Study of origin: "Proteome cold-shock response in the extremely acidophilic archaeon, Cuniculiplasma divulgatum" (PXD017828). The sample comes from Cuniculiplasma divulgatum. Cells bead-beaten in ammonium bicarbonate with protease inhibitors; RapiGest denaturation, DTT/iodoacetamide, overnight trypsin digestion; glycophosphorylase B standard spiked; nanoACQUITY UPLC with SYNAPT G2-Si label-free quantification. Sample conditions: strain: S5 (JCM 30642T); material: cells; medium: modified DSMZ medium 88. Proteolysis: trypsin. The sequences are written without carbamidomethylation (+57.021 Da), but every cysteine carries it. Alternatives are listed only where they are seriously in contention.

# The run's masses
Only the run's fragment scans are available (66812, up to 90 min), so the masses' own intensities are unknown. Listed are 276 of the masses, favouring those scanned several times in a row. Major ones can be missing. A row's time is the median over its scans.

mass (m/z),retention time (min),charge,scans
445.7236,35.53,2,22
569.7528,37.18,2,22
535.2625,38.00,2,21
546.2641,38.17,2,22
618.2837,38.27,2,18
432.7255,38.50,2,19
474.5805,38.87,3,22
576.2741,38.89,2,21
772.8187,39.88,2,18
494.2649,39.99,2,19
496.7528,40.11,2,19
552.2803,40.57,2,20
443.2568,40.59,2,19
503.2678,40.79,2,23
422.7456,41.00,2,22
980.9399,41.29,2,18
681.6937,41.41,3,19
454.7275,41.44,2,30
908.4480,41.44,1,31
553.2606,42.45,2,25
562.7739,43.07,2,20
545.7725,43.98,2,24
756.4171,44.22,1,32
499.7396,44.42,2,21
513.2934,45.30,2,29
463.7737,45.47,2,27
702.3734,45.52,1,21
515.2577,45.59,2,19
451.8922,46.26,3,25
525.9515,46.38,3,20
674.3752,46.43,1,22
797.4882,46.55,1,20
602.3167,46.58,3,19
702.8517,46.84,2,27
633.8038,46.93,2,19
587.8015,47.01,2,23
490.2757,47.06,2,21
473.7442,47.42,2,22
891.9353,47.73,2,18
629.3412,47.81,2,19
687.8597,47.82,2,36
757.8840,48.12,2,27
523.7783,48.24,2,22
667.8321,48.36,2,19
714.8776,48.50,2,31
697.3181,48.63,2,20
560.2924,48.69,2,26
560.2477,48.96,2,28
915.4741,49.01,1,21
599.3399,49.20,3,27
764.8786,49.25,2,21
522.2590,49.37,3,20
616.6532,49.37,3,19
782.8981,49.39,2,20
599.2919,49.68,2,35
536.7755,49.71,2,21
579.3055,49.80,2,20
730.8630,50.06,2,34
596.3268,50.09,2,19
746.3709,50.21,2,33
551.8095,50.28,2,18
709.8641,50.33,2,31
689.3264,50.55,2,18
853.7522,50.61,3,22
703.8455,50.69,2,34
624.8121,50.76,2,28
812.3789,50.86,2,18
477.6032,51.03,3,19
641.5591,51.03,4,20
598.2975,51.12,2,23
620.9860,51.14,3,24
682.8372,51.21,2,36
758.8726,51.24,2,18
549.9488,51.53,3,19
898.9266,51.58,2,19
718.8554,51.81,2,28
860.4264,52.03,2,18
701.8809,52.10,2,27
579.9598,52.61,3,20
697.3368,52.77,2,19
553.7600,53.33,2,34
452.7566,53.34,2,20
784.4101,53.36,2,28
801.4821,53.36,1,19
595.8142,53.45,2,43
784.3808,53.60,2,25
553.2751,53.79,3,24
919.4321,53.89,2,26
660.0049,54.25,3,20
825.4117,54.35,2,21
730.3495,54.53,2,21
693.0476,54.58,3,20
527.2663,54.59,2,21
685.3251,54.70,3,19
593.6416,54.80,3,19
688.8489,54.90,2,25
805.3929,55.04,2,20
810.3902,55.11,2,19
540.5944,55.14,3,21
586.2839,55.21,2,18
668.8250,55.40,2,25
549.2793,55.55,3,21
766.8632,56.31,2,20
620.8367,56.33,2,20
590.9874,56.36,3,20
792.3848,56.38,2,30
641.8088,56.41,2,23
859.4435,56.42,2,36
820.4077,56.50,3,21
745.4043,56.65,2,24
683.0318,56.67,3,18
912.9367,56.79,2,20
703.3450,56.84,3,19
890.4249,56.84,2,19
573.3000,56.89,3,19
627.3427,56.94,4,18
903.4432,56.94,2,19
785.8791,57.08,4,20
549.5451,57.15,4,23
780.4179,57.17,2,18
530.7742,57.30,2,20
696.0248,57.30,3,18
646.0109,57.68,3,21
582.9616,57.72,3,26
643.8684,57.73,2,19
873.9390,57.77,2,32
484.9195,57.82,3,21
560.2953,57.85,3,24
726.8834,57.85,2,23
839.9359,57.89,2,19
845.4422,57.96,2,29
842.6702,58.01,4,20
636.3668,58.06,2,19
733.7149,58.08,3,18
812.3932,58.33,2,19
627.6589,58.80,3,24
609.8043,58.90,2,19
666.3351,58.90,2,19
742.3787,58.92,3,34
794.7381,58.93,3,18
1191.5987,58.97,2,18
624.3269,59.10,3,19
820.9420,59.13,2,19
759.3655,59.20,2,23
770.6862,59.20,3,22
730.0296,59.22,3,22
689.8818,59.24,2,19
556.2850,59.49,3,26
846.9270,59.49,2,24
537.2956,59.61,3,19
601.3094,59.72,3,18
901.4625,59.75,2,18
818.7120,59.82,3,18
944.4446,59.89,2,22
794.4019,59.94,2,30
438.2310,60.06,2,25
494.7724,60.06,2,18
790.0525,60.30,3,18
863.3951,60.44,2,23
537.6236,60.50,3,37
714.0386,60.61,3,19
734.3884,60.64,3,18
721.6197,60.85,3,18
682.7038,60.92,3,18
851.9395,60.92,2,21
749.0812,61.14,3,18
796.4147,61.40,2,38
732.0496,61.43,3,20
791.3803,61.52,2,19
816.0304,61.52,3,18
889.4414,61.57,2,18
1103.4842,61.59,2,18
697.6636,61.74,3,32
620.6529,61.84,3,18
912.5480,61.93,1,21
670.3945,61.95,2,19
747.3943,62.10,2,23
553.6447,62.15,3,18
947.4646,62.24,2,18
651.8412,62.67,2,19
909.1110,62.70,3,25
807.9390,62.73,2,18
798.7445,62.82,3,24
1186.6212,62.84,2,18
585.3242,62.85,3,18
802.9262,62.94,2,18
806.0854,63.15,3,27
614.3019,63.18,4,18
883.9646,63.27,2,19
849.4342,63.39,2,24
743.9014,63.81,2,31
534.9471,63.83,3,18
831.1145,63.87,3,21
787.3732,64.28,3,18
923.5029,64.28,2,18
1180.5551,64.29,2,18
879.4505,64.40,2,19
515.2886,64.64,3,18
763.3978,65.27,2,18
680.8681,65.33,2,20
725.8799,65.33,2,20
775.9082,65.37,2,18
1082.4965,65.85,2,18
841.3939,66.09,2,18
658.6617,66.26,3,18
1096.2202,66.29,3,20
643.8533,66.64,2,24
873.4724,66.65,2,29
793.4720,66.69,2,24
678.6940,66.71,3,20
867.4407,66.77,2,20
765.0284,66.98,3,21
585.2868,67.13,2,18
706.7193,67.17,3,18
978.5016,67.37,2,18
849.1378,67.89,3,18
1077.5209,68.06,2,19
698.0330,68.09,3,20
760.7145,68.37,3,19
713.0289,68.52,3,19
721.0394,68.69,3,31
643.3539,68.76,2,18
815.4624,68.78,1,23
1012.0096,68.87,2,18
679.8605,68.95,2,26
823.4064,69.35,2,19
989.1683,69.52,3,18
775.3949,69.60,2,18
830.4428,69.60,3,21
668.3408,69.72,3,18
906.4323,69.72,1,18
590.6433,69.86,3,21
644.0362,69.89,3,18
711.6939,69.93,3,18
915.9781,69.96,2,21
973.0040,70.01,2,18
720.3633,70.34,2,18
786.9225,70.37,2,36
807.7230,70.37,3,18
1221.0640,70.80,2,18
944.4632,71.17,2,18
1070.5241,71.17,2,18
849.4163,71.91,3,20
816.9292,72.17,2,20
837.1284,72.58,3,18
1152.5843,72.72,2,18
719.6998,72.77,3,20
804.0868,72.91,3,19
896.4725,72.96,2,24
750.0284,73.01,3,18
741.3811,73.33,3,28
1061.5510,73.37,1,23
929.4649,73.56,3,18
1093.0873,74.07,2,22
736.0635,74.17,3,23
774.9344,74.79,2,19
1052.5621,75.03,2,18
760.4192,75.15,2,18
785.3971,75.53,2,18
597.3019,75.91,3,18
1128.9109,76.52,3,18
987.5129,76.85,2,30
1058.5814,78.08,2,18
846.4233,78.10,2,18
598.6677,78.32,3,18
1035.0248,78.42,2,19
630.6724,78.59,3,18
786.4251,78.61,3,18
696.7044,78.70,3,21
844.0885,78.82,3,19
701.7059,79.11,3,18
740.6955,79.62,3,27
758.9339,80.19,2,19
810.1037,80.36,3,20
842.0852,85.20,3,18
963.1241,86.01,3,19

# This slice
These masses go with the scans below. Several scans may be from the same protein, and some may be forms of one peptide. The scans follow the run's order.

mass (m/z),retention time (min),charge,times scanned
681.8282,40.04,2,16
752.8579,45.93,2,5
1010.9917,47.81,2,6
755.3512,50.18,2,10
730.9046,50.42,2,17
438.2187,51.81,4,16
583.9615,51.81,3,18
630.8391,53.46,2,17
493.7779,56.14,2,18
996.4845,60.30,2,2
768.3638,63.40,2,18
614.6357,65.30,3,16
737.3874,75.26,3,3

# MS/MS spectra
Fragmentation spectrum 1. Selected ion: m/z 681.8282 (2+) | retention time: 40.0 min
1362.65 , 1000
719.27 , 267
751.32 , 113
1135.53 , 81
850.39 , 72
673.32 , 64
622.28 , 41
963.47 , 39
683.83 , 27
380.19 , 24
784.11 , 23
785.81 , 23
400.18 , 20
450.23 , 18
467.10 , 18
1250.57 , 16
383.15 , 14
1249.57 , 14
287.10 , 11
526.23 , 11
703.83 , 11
Proposed peptide: INGDLVEGDSSTR
Estimated probability: 0.99
Fragment annotation: 383.15 = b4-17, 400.18 = b4, 450.23 = y4, 622.28 = y6, 673.32 = precursor-17(2+), 751.32 = y7, 850.39 = y8, 963.47 = y9, 1135.53 = y11, 1249.57 = y12, 1250.57 = y12 iso1, 1362.65 = precursor

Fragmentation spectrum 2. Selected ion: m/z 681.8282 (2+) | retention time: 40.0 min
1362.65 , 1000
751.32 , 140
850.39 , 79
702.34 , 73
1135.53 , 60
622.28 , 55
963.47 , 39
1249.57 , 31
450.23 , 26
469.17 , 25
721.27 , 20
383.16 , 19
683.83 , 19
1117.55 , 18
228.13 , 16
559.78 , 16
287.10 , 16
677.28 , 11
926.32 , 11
The same precursor as scan 1 and at about the same time. Shared peaks include that scan's y4, y6, y7, y8, y9, y11 and y12.
Proposed peptide: INGDLVEGDSSTR
Estimated probability: 0.99
Fragment annotation: 228.13 = b2, 287.10 = int. NGD, 383.16 = b4-17, 450.23 = y4, 622.28 = y6, 751.32 = y7, 850.39 = y8, 963.47 = y9, 1135.53 = y11, 1249.57 = y12, 1362.65 = precursor

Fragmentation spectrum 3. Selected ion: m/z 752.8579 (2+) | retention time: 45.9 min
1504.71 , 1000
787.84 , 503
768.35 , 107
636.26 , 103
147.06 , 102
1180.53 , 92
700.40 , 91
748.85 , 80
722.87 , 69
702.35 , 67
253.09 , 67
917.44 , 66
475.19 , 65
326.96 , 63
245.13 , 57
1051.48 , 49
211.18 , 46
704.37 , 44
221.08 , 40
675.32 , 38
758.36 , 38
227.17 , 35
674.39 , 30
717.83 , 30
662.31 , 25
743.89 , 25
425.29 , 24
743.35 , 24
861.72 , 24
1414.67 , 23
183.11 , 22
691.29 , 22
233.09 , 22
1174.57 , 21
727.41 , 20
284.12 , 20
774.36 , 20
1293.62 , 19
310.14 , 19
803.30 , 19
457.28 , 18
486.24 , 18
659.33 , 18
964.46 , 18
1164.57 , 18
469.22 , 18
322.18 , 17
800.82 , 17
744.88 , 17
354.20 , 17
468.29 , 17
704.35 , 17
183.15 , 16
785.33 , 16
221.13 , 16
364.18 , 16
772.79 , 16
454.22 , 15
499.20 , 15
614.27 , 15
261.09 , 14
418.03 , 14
Proposed peptide: NPIESENVCSLSR
Estimated probability: 0.90
Fragment annotation: 245.13 = y2-17, 454.22 = b4, 704.35 = y6-17, 964.46 = y8, 1051.48 = y9, 1180.53 = y10, 1293.62 = y11, 1504.71 = precursor

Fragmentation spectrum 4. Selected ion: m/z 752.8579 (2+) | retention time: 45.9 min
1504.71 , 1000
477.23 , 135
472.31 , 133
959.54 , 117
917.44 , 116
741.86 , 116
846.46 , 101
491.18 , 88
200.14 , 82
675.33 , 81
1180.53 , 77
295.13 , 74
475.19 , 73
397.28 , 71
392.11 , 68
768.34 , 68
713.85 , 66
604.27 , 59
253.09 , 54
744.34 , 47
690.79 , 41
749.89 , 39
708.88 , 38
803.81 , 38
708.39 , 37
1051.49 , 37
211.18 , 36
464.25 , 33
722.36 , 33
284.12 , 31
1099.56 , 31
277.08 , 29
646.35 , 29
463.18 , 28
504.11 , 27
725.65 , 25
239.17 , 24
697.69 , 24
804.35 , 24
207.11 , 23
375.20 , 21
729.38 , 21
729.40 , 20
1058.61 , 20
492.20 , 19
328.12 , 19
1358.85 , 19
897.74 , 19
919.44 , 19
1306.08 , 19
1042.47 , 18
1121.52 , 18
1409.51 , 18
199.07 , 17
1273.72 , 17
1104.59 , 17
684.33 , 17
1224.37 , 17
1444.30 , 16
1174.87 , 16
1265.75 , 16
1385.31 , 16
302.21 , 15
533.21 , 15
Proposed peptide: NPIESENVCSLSR
Estimated probability: 0.60
Fragment annotation: 744.34 = precursor-17(2+), 1051.49 = y9, 1180.53 = y10, 1504.71 = precursor

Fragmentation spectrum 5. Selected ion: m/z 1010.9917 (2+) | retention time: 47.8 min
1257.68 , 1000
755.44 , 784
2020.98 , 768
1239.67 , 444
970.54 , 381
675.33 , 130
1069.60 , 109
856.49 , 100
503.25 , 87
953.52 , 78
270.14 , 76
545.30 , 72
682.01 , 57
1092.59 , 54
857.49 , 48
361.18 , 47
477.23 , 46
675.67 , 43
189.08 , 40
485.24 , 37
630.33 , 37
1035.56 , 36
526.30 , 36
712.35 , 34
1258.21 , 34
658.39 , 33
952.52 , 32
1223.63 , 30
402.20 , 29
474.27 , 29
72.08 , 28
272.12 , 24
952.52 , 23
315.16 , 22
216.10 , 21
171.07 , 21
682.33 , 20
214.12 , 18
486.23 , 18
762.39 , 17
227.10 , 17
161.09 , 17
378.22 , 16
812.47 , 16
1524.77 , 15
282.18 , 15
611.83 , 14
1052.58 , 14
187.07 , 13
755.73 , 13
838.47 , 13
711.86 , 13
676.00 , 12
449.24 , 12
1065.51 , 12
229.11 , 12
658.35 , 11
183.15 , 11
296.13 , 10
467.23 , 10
Proposed peptide: VGDPETAQMGPLINHDAQK
Estimated probability: 0.90
Fragment annotation: 272.12 = b3, 711.86 = y13(2+), 712.35 = y6, 762.39 = y14(2+), 1035.56 = y9, 1092.59 = y10, 1223.63 = y11, 2020.98 = precursor

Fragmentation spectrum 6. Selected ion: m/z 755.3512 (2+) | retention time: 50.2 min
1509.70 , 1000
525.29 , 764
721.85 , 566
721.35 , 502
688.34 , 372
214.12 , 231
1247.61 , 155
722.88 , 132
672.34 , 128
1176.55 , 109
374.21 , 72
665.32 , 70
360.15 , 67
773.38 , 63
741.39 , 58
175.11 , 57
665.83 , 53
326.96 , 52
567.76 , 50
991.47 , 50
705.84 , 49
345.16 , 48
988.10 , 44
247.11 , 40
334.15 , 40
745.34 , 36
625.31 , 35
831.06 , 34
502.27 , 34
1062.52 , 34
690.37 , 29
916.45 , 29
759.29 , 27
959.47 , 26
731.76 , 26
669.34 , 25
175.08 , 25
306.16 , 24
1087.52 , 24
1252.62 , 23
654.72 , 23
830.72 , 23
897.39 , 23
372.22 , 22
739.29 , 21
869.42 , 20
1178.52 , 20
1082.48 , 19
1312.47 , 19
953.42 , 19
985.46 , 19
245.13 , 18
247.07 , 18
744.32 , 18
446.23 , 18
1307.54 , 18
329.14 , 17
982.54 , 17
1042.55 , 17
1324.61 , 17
Proposed peptide: FWNAGQSCIAAER
Estimated probability: 0.90
Fragment annotation: 306.16 = a2, 334.15 = b2, 446.23 = y4, 916.45 = y8-18, 991.47 = y9, 1062.52 = y10, 1176.55 = y11, 1509.70 = precursor

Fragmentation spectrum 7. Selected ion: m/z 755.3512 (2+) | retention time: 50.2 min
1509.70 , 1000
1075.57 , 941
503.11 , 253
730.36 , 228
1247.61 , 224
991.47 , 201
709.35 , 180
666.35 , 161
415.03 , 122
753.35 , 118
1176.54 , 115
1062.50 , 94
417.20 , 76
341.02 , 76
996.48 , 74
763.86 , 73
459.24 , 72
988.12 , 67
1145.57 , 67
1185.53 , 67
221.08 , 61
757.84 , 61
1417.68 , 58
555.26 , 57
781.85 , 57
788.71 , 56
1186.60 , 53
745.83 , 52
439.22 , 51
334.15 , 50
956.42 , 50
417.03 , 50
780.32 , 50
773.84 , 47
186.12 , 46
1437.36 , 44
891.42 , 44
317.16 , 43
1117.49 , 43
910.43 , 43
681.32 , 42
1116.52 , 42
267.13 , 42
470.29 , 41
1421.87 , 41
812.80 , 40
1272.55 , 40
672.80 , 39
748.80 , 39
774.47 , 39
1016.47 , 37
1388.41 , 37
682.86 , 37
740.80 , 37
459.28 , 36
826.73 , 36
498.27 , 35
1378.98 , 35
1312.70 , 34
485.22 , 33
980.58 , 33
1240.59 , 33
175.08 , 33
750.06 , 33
The same precursor as scan 6 and at about the same time. The peaks in common include scan 6's b2, y9, y10 and y11.
Proposed peptide: FWNAGQSCIAAER
Estimated probability: 0.90
Fragment annotation: 334.15 = b2, 672.80 = y12-18(2+), 991.47 = y9, 1062.50 = y10, 1117.49 = b10-18, 1176.54 = y11, 1509.70 = precursor

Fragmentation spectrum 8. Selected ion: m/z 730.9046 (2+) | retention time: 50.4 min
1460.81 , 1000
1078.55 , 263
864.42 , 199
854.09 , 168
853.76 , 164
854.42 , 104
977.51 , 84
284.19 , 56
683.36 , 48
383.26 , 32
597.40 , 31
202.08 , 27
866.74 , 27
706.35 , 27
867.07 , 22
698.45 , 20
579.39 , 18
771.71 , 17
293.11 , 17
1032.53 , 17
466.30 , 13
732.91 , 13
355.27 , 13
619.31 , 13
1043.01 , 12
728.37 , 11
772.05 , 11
Proposed peptide: VALVTLTGSTGTGQR
Estimated probability: 0.99
Fragment annotation: 284.19 = b3, 355.27 = a4, 383.26 = b4, 466.30 = b5-18, 579.39 = b6-18, 597.40 = b6, 619.31 = y6, 698.45 = b7, 706.35 = y7, 864.42 = y9, 977.51 = y10, 1078.55 = y11, 1460.81 = precursor

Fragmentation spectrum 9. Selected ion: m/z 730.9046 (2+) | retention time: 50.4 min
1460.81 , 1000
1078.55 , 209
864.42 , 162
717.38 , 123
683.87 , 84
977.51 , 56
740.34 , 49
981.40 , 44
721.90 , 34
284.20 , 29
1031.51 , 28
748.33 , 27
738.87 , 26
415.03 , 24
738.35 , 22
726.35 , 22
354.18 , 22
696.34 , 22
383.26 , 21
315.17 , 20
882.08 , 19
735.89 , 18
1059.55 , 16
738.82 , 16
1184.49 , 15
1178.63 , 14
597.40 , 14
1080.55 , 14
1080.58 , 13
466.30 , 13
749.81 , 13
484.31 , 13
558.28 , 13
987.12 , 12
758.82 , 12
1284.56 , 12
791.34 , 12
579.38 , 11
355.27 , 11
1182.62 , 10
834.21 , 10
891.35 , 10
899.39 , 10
Same precursor as scan 8 and at about the same time. The peaks in common include that scan's b3, b4, b6, y9, y10 and y11.
Proposed peptide: VALVTLTGSTGTGQR
Estimated probability: 0.90
Fragment annotation: 284.20 = b3, 383.26 = b4, 466.30 = b5-18, 484.31 = b5, 579.38 = b6-18, 597.40 = b6, 721.90 = precursor-18(2+), 864.42 = y9, 977.51 = y10, 1078.55 = y11, 1460.81 = precursor

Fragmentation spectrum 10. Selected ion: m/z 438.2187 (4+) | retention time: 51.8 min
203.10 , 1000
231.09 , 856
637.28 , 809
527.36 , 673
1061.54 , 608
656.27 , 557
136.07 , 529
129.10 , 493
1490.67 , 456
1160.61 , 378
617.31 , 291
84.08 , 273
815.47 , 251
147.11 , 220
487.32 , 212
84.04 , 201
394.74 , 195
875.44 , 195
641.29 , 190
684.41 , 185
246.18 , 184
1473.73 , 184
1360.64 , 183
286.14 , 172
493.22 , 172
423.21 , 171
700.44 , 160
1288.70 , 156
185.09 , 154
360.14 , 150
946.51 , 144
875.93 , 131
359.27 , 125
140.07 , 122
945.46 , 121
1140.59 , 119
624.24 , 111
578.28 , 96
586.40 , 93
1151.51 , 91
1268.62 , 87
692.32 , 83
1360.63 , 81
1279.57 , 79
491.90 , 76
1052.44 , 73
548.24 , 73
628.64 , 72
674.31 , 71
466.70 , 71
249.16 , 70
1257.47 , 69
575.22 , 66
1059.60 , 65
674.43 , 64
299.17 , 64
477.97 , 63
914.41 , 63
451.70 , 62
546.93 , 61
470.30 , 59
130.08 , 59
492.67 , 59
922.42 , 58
Proposed peptide: LYIHEDIADKFEEK
Estimated probability: 0.80
Fragment annotation: 129.10 = y1-18, 130.08 = y1-17, 136.07 = imm(Y), 147.11 = y1, 203.10 = y3(2+), 249.16 = a2, 491.90 = y12(3+), 1360.64 = y11, 1473.73 = y12

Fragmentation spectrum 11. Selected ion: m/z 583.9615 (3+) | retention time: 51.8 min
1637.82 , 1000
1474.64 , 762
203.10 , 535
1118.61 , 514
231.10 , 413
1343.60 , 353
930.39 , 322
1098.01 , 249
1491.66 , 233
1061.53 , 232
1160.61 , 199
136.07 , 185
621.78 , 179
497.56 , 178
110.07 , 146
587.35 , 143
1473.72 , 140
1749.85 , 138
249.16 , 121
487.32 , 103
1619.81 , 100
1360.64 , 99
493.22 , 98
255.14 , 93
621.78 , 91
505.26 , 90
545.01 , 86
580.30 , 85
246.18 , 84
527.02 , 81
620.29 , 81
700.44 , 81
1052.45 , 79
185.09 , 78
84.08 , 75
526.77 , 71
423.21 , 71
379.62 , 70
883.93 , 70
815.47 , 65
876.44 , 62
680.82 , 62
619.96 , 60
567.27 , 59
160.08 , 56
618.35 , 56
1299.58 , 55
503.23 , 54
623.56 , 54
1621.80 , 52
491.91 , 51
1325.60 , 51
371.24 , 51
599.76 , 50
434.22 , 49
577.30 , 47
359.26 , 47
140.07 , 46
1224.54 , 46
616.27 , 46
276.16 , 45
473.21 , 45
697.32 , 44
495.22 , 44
Proposed peptide: LYIHEDIADKFEEK
Estimated probability: 0.60
Fragment annotation: 136.07 = imm(Y), 203.10 = y3(2+), 249.16 = a2, 255.14 = b4-18(2+), 491.91 = y12(3+), 680.82 = y11(2+), 1343.60 = y11-17, 1360.64 = y11, 1473.72 = y12

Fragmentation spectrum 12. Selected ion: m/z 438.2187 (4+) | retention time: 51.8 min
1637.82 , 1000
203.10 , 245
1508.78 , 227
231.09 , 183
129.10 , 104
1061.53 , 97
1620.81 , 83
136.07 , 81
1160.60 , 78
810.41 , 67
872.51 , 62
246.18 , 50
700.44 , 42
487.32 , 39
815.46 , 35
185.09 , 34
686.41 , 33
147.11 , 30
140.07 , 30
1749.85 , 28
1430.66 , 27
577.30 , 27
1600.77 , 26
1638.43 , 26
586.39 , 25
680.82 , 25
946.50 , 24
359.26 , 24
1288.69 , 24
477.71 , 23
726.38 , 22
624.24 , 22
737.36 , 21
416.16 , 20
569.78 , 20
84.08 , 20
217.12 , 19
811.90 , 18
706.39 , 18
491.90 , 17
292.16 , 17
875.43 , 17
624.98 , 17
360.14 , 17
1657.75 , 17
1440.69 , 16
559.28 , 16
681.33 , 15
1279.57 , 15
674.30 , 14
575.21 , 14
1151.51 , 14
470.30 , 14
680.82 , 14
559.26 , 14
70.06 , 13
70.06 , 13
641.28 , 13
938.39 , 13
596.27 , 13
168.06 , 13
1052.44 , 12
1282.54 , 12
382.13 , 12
Proposed peptide: LYIHEDIADKFEEK
Estimated probability: 0.85
Fragment annotation: 129.10 = y1-18, 136.07 = imm(Y), 147.11 = y1, 203.10 = y3(2+), 491.90 = y12(3+), 680.82 = y11(2+), 681.33 = y11(2+) iso1, 737.36 = y12(2+), 875.43 = precursor(2+), 1749.85 = precursor

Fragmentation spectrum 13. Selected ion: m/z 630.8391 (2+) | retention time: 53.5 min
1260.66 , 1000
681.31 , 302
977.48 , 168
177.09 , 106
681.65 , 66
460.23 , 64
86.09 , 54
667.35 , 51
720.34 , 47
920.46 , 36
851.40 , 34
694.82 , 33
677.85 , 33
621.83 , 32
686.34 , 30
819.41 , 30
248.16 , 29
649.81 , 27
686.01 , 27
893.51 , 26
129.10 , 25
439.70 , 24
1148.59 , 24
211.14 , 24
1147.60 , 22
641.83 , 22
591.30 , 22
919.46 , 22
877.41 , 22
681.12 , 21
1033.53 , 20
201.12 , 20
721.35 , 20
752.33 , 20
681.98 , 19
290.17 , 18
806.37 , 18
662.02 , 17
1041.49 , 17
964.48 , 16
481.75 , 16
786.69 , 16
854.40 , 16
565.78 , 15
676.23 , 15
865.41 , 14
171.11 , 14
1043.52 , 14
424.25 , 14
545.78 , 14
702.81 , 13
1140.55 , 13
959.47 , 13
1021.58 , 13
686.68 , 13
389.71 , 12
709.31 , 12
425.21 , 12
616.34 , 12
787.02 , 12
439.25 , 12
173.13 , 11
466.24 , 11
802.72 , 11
Proposed peptide: LGLGTVEIDDTK
Estimated probability: 0.99
Fragment annotation: 171.11 = b2, 248.16 = y2, 424.25 = b5-18, 545.78 = y10(2+), 565.78 = y11-17(2+), 591.30 = y5, 621.83 = precursor-18(2+), 720.34 = y6, 819.41 = y7, 920.46 = y8, 959.47 = y9-18, 977.48 = y9, 1147.60 = y11, 1148.59 = y11 iso1, 1260.66 = precursor

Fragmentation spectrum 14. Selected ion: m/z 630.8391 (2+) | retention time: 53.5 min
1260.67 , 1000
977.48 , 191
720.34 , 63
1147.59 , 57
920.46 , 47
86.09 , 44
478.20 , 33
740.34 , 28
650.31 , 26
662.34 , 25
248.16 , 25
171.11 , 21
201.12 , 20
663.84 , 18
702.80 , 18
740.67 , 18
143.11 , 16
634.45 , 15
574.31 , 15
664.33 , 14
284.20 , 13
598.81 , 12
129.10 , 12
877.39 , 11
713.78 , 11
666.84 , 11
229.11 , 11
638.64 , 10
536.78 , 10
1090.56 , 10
Same precursor as scan 13 and at about the same time. The peaks in common include scan 13's b2, y2, y6, y8, y9 and y11.
Proposed peptide: LGLGTVEIDDTK
Estimated probability: 0.99
Fragment annotation: 171.11 = b2, 248.16 = y2, 284.20 = b3, 536.78 = y10-18(2+), 574.31 = y11(2+), 720.34 = y6, 920.46 = y8, 977.48 = y9, 1090.56 = y10, 1147.59 = y11, 1260.67 = precursor

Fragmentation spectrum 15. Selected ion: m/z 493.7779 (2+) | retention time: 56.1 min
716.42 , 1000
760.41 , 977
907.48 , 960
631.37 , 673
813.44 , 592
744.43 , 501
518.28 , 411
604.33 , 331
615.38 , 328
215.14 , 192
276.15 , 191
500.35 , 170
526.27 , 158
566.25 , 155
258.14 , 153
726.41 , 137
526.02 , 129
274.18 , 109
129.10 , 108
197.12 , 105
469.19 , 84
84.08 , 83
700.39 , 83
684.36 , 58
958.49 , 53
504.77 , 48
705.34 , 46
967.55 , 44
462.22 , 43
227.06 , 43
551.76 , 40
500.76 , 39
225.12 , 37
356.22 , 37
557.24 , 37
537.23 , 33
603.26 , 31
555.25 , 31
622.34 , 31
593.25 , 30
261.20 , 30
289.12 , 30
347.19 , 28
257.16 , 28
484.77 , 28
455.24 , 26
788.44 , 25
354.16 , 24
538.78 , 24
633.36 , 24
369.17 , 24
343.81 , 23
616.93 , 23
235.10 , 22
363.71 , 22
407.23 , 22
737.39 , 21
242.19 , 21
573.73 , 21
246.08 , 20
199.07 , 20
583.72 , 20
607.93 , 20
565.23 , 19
Proposed peptide: ELEDLLVR
Estimated probability: 0.80
Fragment annotation: 215.14 = a2, 225.12 = b2-18, 257.16 = y2-17, 274.18 = y2, 354.16 = b3-18, 363.71 = y6-18(2+), 469.19 = b4-18, 484.77 = precursor-18(2+), 500.35 = y4, 615.38 = y5, 726.41 = y6-18, 744.43 = y6

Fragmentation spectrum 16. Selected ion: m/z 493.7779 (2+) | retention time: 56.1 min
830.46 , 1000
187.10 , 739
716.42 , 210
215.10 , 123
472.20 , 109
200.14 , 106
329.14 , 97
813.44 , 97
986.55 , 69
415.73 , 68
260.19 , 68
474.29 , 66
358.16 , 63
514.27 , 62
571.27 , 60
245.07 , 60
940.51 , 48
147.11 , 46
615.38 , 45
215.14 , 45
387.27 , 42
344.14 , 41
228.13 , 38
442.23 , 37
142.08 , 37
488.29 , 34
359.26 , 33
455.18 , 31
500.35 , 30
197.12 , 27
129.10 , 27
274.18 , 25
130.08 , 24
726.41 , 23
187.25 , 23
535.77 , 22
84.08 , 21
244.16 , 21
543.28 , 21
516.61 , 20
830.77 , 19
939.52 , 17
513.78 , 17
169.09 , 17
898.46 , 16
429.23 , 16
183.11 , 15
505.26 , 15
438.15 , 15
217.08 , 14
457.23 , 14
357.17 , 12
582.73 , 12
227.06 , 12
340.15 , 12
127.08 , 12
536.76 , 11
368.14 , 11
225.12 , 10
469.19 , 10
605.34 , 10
Proposed peptide: ELEDLLVR
Estimated probability: 0.75
Fragment annotation: 215.14 = a2, 225.12 = b2-18, 274.18 = y2, 387.27 = y3, 469.19 = b4-18, 500.35 = y4, 615.38 = y5, 726.41 = y6-18, 986.55 = precursor

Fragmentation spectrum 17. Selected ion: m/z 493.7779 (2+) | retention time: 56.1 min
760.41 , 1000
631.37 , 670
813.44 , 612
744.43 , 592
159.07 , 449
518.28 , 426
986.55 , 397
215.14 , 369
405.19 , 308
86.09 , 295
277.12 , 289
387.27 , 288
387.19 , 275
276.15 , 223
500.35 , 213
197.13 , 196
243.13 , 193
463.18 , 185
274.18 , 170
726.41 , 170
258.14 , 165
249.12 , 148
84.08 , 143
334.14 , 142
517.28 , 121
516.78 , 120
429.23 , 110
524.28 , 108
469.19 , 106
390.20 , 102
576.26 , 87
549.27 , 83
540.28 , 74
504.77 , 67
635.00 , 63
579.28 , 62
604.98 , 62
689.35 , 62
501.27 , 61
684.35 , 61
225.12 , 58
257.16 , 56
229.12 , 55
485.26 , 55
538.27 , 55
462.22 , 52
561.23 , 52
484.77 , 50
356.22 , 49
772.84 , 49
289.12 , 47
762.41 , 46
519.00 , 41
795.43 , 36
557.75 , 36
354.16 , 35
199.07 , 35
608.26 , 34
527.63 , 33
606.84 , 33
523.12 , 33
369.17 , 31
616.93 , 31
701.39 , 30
Proposed peptide: ELEDLLVR
Estimated probability: 0.98
Fragment annotation: 215.14 = a2, 225.12 = b2-18, 243.13 = b2, 257.16 = y2-17, 274.18 = y2, 354.16 = b3-18, 387.27 = y3, 469.19 = b4-18, 484.77 = precursor-18(2+), 485.26 = precursor-17(2+), 500.35 = y4, 726.41 = y6-18, 744.43 = y6, 986.55 = precursor

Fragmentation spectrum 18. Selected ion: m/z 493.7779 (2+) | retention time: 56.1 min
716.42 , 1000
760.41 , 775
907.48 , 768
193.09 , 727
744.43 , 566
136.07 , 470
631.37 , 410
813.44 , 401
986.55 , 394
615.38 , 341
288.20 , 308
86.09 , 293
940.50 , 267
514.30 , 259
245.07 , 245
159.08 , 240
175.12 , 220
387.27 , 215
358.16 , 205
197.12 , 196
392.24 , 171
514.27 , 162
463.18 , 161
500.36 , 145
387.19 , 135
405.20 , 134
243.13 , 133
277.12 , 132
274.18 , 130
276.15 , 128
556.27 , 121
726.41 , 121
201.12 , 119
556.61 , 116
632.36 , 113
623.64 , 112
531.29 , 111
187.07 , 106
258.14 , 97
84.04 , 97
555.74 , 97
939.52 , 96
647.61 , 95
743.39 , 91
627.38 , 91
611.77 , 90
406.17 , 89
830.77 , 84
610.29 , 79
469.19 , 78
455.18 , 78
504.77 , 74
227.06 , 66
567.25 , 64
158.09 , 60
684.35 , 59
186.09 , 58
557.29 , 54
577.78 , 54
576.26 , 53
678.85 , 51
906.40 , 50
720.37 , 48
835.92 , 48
Same precursor as scan 17 and at about the same time. Recurring here: scan 17's b2, y2, y3, y4 and y6.
Proposed peptide: ELEDLLVR
Estimated probability: 0.99
Fragment annotation: 86.09 = imm(L/I), 158.09 = y1-17, 175.12 = y1, 243.13 = b2, 274.18 = y2, 387.27 = y3, 469.19 = b4-18, 500.36 = y4, 615.38 = y5, 726.41 = y6-18, 744.43 = y6, 986.55 = precursor

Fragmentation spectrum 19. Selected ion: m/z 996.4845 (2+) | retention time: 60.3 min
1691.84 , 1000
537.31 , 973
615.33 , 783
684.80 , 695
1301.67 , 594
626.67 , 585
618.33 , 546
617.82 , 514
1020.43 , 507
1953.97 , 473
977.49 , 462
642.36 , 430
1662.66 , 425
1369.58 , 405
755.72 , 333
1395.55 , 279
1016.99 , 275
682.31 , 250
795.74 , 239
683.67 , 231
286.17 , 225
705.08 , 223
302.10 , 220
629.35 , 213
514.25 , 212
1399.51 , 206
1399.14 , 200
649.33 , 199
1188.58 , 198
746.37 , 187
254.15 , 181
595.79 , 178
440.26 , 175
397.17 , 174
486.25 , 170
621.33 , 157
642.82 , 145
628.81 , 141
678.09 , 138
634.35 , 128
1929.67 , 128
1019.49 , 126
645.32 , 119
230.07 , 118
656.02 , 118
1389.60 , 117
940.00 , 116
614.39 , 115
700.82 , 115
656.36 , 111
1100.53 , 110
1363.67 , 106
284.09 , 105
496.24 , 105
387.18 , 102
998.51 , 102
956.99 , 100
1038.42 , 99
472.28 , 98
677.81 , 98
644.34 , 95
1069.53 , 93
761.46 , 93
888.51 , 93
Proposed peptide: NNSLDPIYTIDQETVNR
Estimated probability: 0.60
Fragment annotation: 618.33 = y5, 746.37 = y6

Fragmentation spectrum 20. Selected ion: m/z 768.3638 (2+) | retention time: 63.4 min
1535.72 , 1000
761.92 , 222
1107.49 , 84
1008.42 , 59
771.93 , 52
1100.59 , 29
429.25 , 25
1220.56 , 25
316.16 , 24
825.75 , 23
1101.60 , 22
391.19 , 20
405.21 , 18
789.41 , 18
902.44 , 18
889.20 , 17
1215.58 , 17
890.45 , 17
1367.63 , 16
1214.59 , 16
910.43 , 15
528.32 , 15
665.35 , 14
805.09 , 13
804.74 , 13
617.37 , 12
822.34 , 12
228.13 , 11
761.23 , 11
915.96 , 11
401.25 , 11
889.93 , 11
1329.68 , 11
Proposed peptide: APFIVWNDADMEK
Estimated probability: 0.90
Fragment annotation: 316.16 = b3, 401.25 = a4, 429.25 = b4, 528.32 = b5, 822.34 = y7, 1008.42 = y8, 1107.49 = y9, 1220.56 = y10, 1367.63 = y11, 1535.72 = precursor

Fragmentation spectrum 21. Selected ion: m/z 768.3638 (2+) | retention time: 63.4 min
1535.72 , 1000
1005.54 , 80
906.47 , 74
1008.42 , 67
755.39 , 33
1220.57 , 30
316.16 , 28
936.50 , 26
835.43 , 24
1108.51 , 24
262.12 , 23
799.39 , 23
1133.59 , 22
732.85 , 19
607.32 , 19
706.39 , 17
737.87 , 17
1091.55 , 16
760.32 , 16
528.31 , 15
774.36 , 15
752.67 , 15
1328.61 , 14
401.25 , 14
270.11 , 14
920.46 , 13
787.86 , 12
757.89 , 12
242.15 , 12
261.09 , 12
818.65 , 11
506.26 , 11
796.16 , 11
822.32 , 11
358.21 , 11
The same precursor as scan 20 and at about the same time. The peaks in common include scan 20's b3, b5, y8 and y10.
Proposed peptide: APFIVWNDADMEK
Estimated probability: 0.90
Fragment annotation: 316.16 = b3, 528.31 = b5, 732.85 = y12(2+), 822.32 = y7, 1008.42 = y8, 1220.57 = y10, 1535.72 = precursor

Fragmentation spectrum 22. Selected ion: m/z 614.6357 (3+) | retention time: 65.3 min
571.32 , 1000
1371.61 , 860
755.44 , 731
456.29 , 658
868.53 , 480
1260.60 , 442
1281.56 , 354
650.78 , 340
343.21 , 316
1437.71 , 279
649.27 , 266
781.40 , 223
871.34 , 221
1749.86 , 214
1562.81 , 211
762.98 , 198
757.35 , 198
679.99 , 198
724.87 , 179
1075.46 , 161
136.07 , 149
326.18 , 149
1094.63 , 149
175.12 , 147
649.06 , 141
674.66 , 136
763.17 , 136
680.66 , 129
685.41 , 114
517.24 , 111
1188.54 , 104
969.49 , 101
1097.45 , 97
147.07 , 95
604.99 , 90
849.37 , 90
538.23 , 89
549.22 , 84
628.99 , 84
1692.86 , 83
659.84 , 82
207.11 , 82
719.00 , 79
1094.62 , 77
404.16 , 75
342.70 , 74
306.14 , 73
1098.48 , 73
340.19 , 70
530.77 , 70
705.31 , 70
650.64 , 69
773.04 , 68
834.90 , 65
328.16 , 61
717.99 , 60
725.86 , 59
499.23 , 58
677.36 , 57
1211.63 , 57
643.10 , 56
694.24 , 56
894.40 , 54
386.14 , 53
Proposed peptide: unassigned

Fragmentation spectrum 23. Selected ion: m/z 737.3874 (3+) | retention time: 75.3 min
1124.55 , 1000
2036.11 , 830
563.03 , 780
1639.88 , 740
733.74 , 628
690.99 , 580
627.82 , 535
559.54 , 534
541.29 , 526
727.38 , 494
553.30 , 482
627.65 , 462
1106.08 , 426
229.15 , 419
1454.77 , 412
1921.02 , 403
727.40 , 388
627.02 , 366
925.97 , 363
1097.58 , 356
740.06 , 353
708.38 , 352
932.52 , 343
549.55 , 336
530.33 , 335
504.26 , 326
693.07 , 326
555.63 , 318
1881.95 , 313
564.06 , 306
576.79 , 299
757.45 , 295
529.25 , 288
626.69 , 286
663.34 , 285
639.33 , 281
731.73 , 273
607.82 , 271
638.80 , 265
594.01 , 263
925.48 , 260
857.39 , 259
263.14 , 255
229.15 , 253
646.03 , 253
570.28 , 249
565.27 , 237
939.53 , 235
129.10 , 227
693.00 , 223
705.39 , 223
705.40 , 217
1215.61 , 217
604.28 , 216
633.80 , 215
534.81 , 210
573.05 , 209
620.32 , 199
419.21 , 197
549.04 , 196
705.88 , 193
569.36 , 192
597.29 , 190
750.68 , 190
Proposed peptide: unidentified

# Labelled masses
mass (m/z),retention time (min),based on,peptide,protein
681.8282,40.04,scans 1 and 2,INGDLVEGDSSTR,Lactaldehyde dehydrogenase/glycolaldehyde dehydrogenase (A0A1N5VA40)
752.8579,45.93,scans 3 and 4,NPIESENVCSLSR,Adenylosuccinate lyase (A0A1R4A6X9)
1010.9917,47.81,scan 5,VGDPETAQMGPLINHDAQK,Lactaldehyde dehydrogenase/glycolaldehyde dehydrogenase (A0A1N5VA40)
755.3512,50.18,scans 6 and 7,FWNAGQSCIAAER,Lactaldehyde dehydrogenase/glycolaldehyde dehydrogenase (A0A1N5VA40)
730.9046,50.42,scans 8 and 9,VALVTLTGSTGTGQR,Lactaldehyde dehydrogenase/glycolaldehyde dehydrogenase (A0A1N5VA40)
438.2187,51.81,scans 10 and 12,LYIHEDIADKFEEK,Lactaldehyde dehydrogenase/glycolaldehyde dehydrogenase (A0A1N5VA40)
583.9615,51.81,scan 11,LYIHEDIADKFEEK (uncertain),"Lactaldehyde dehydrogenase/glycolaldehyde dehydrogenase (A0A1N5VA40), if the peptide is right"
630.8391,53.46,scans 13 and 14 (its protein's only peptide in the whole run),LGLGTVEIDDTK,Metallochaperone (A0A1N5W1Y5) (rests on one peptide)
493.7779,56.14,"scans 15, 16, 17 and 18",ELEDLLVR,Lactaldehyde dehydrogenase/glycolaldehyde dehydrogenase (A0A1N5VA40)
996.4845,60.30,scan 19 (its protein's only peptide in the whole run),NNSLDPIYTIDQETVNR (uncertain),"Dioxygenase (A0A1N5TVR2), if the peptide is right (rests on one peptide)"
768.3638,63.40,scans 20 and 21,APFIVWNDADMEK,Lactaldehyde dehydrogenase/glycolaldehyde dehydrogenase (A0A1N5VA40)
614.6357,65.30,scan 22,unknown,-
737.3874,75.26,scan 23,unknown,-

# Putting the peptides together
- Scans 1, 2, 5, 6, 7, 8, 9, 12, 17, 18, 20 and 21: 7 peptides of Lactaldehyde dehydrogenase/glycolaldehyde dehydrogenase (CSP5_1304, A0A1N5VA40). These scans cover residues 79-86, 116-128, 216-230, 250-262, 272-298 and 308-326 of its 488 residues. Scans 10, 11, 15 and 16 may belong here too.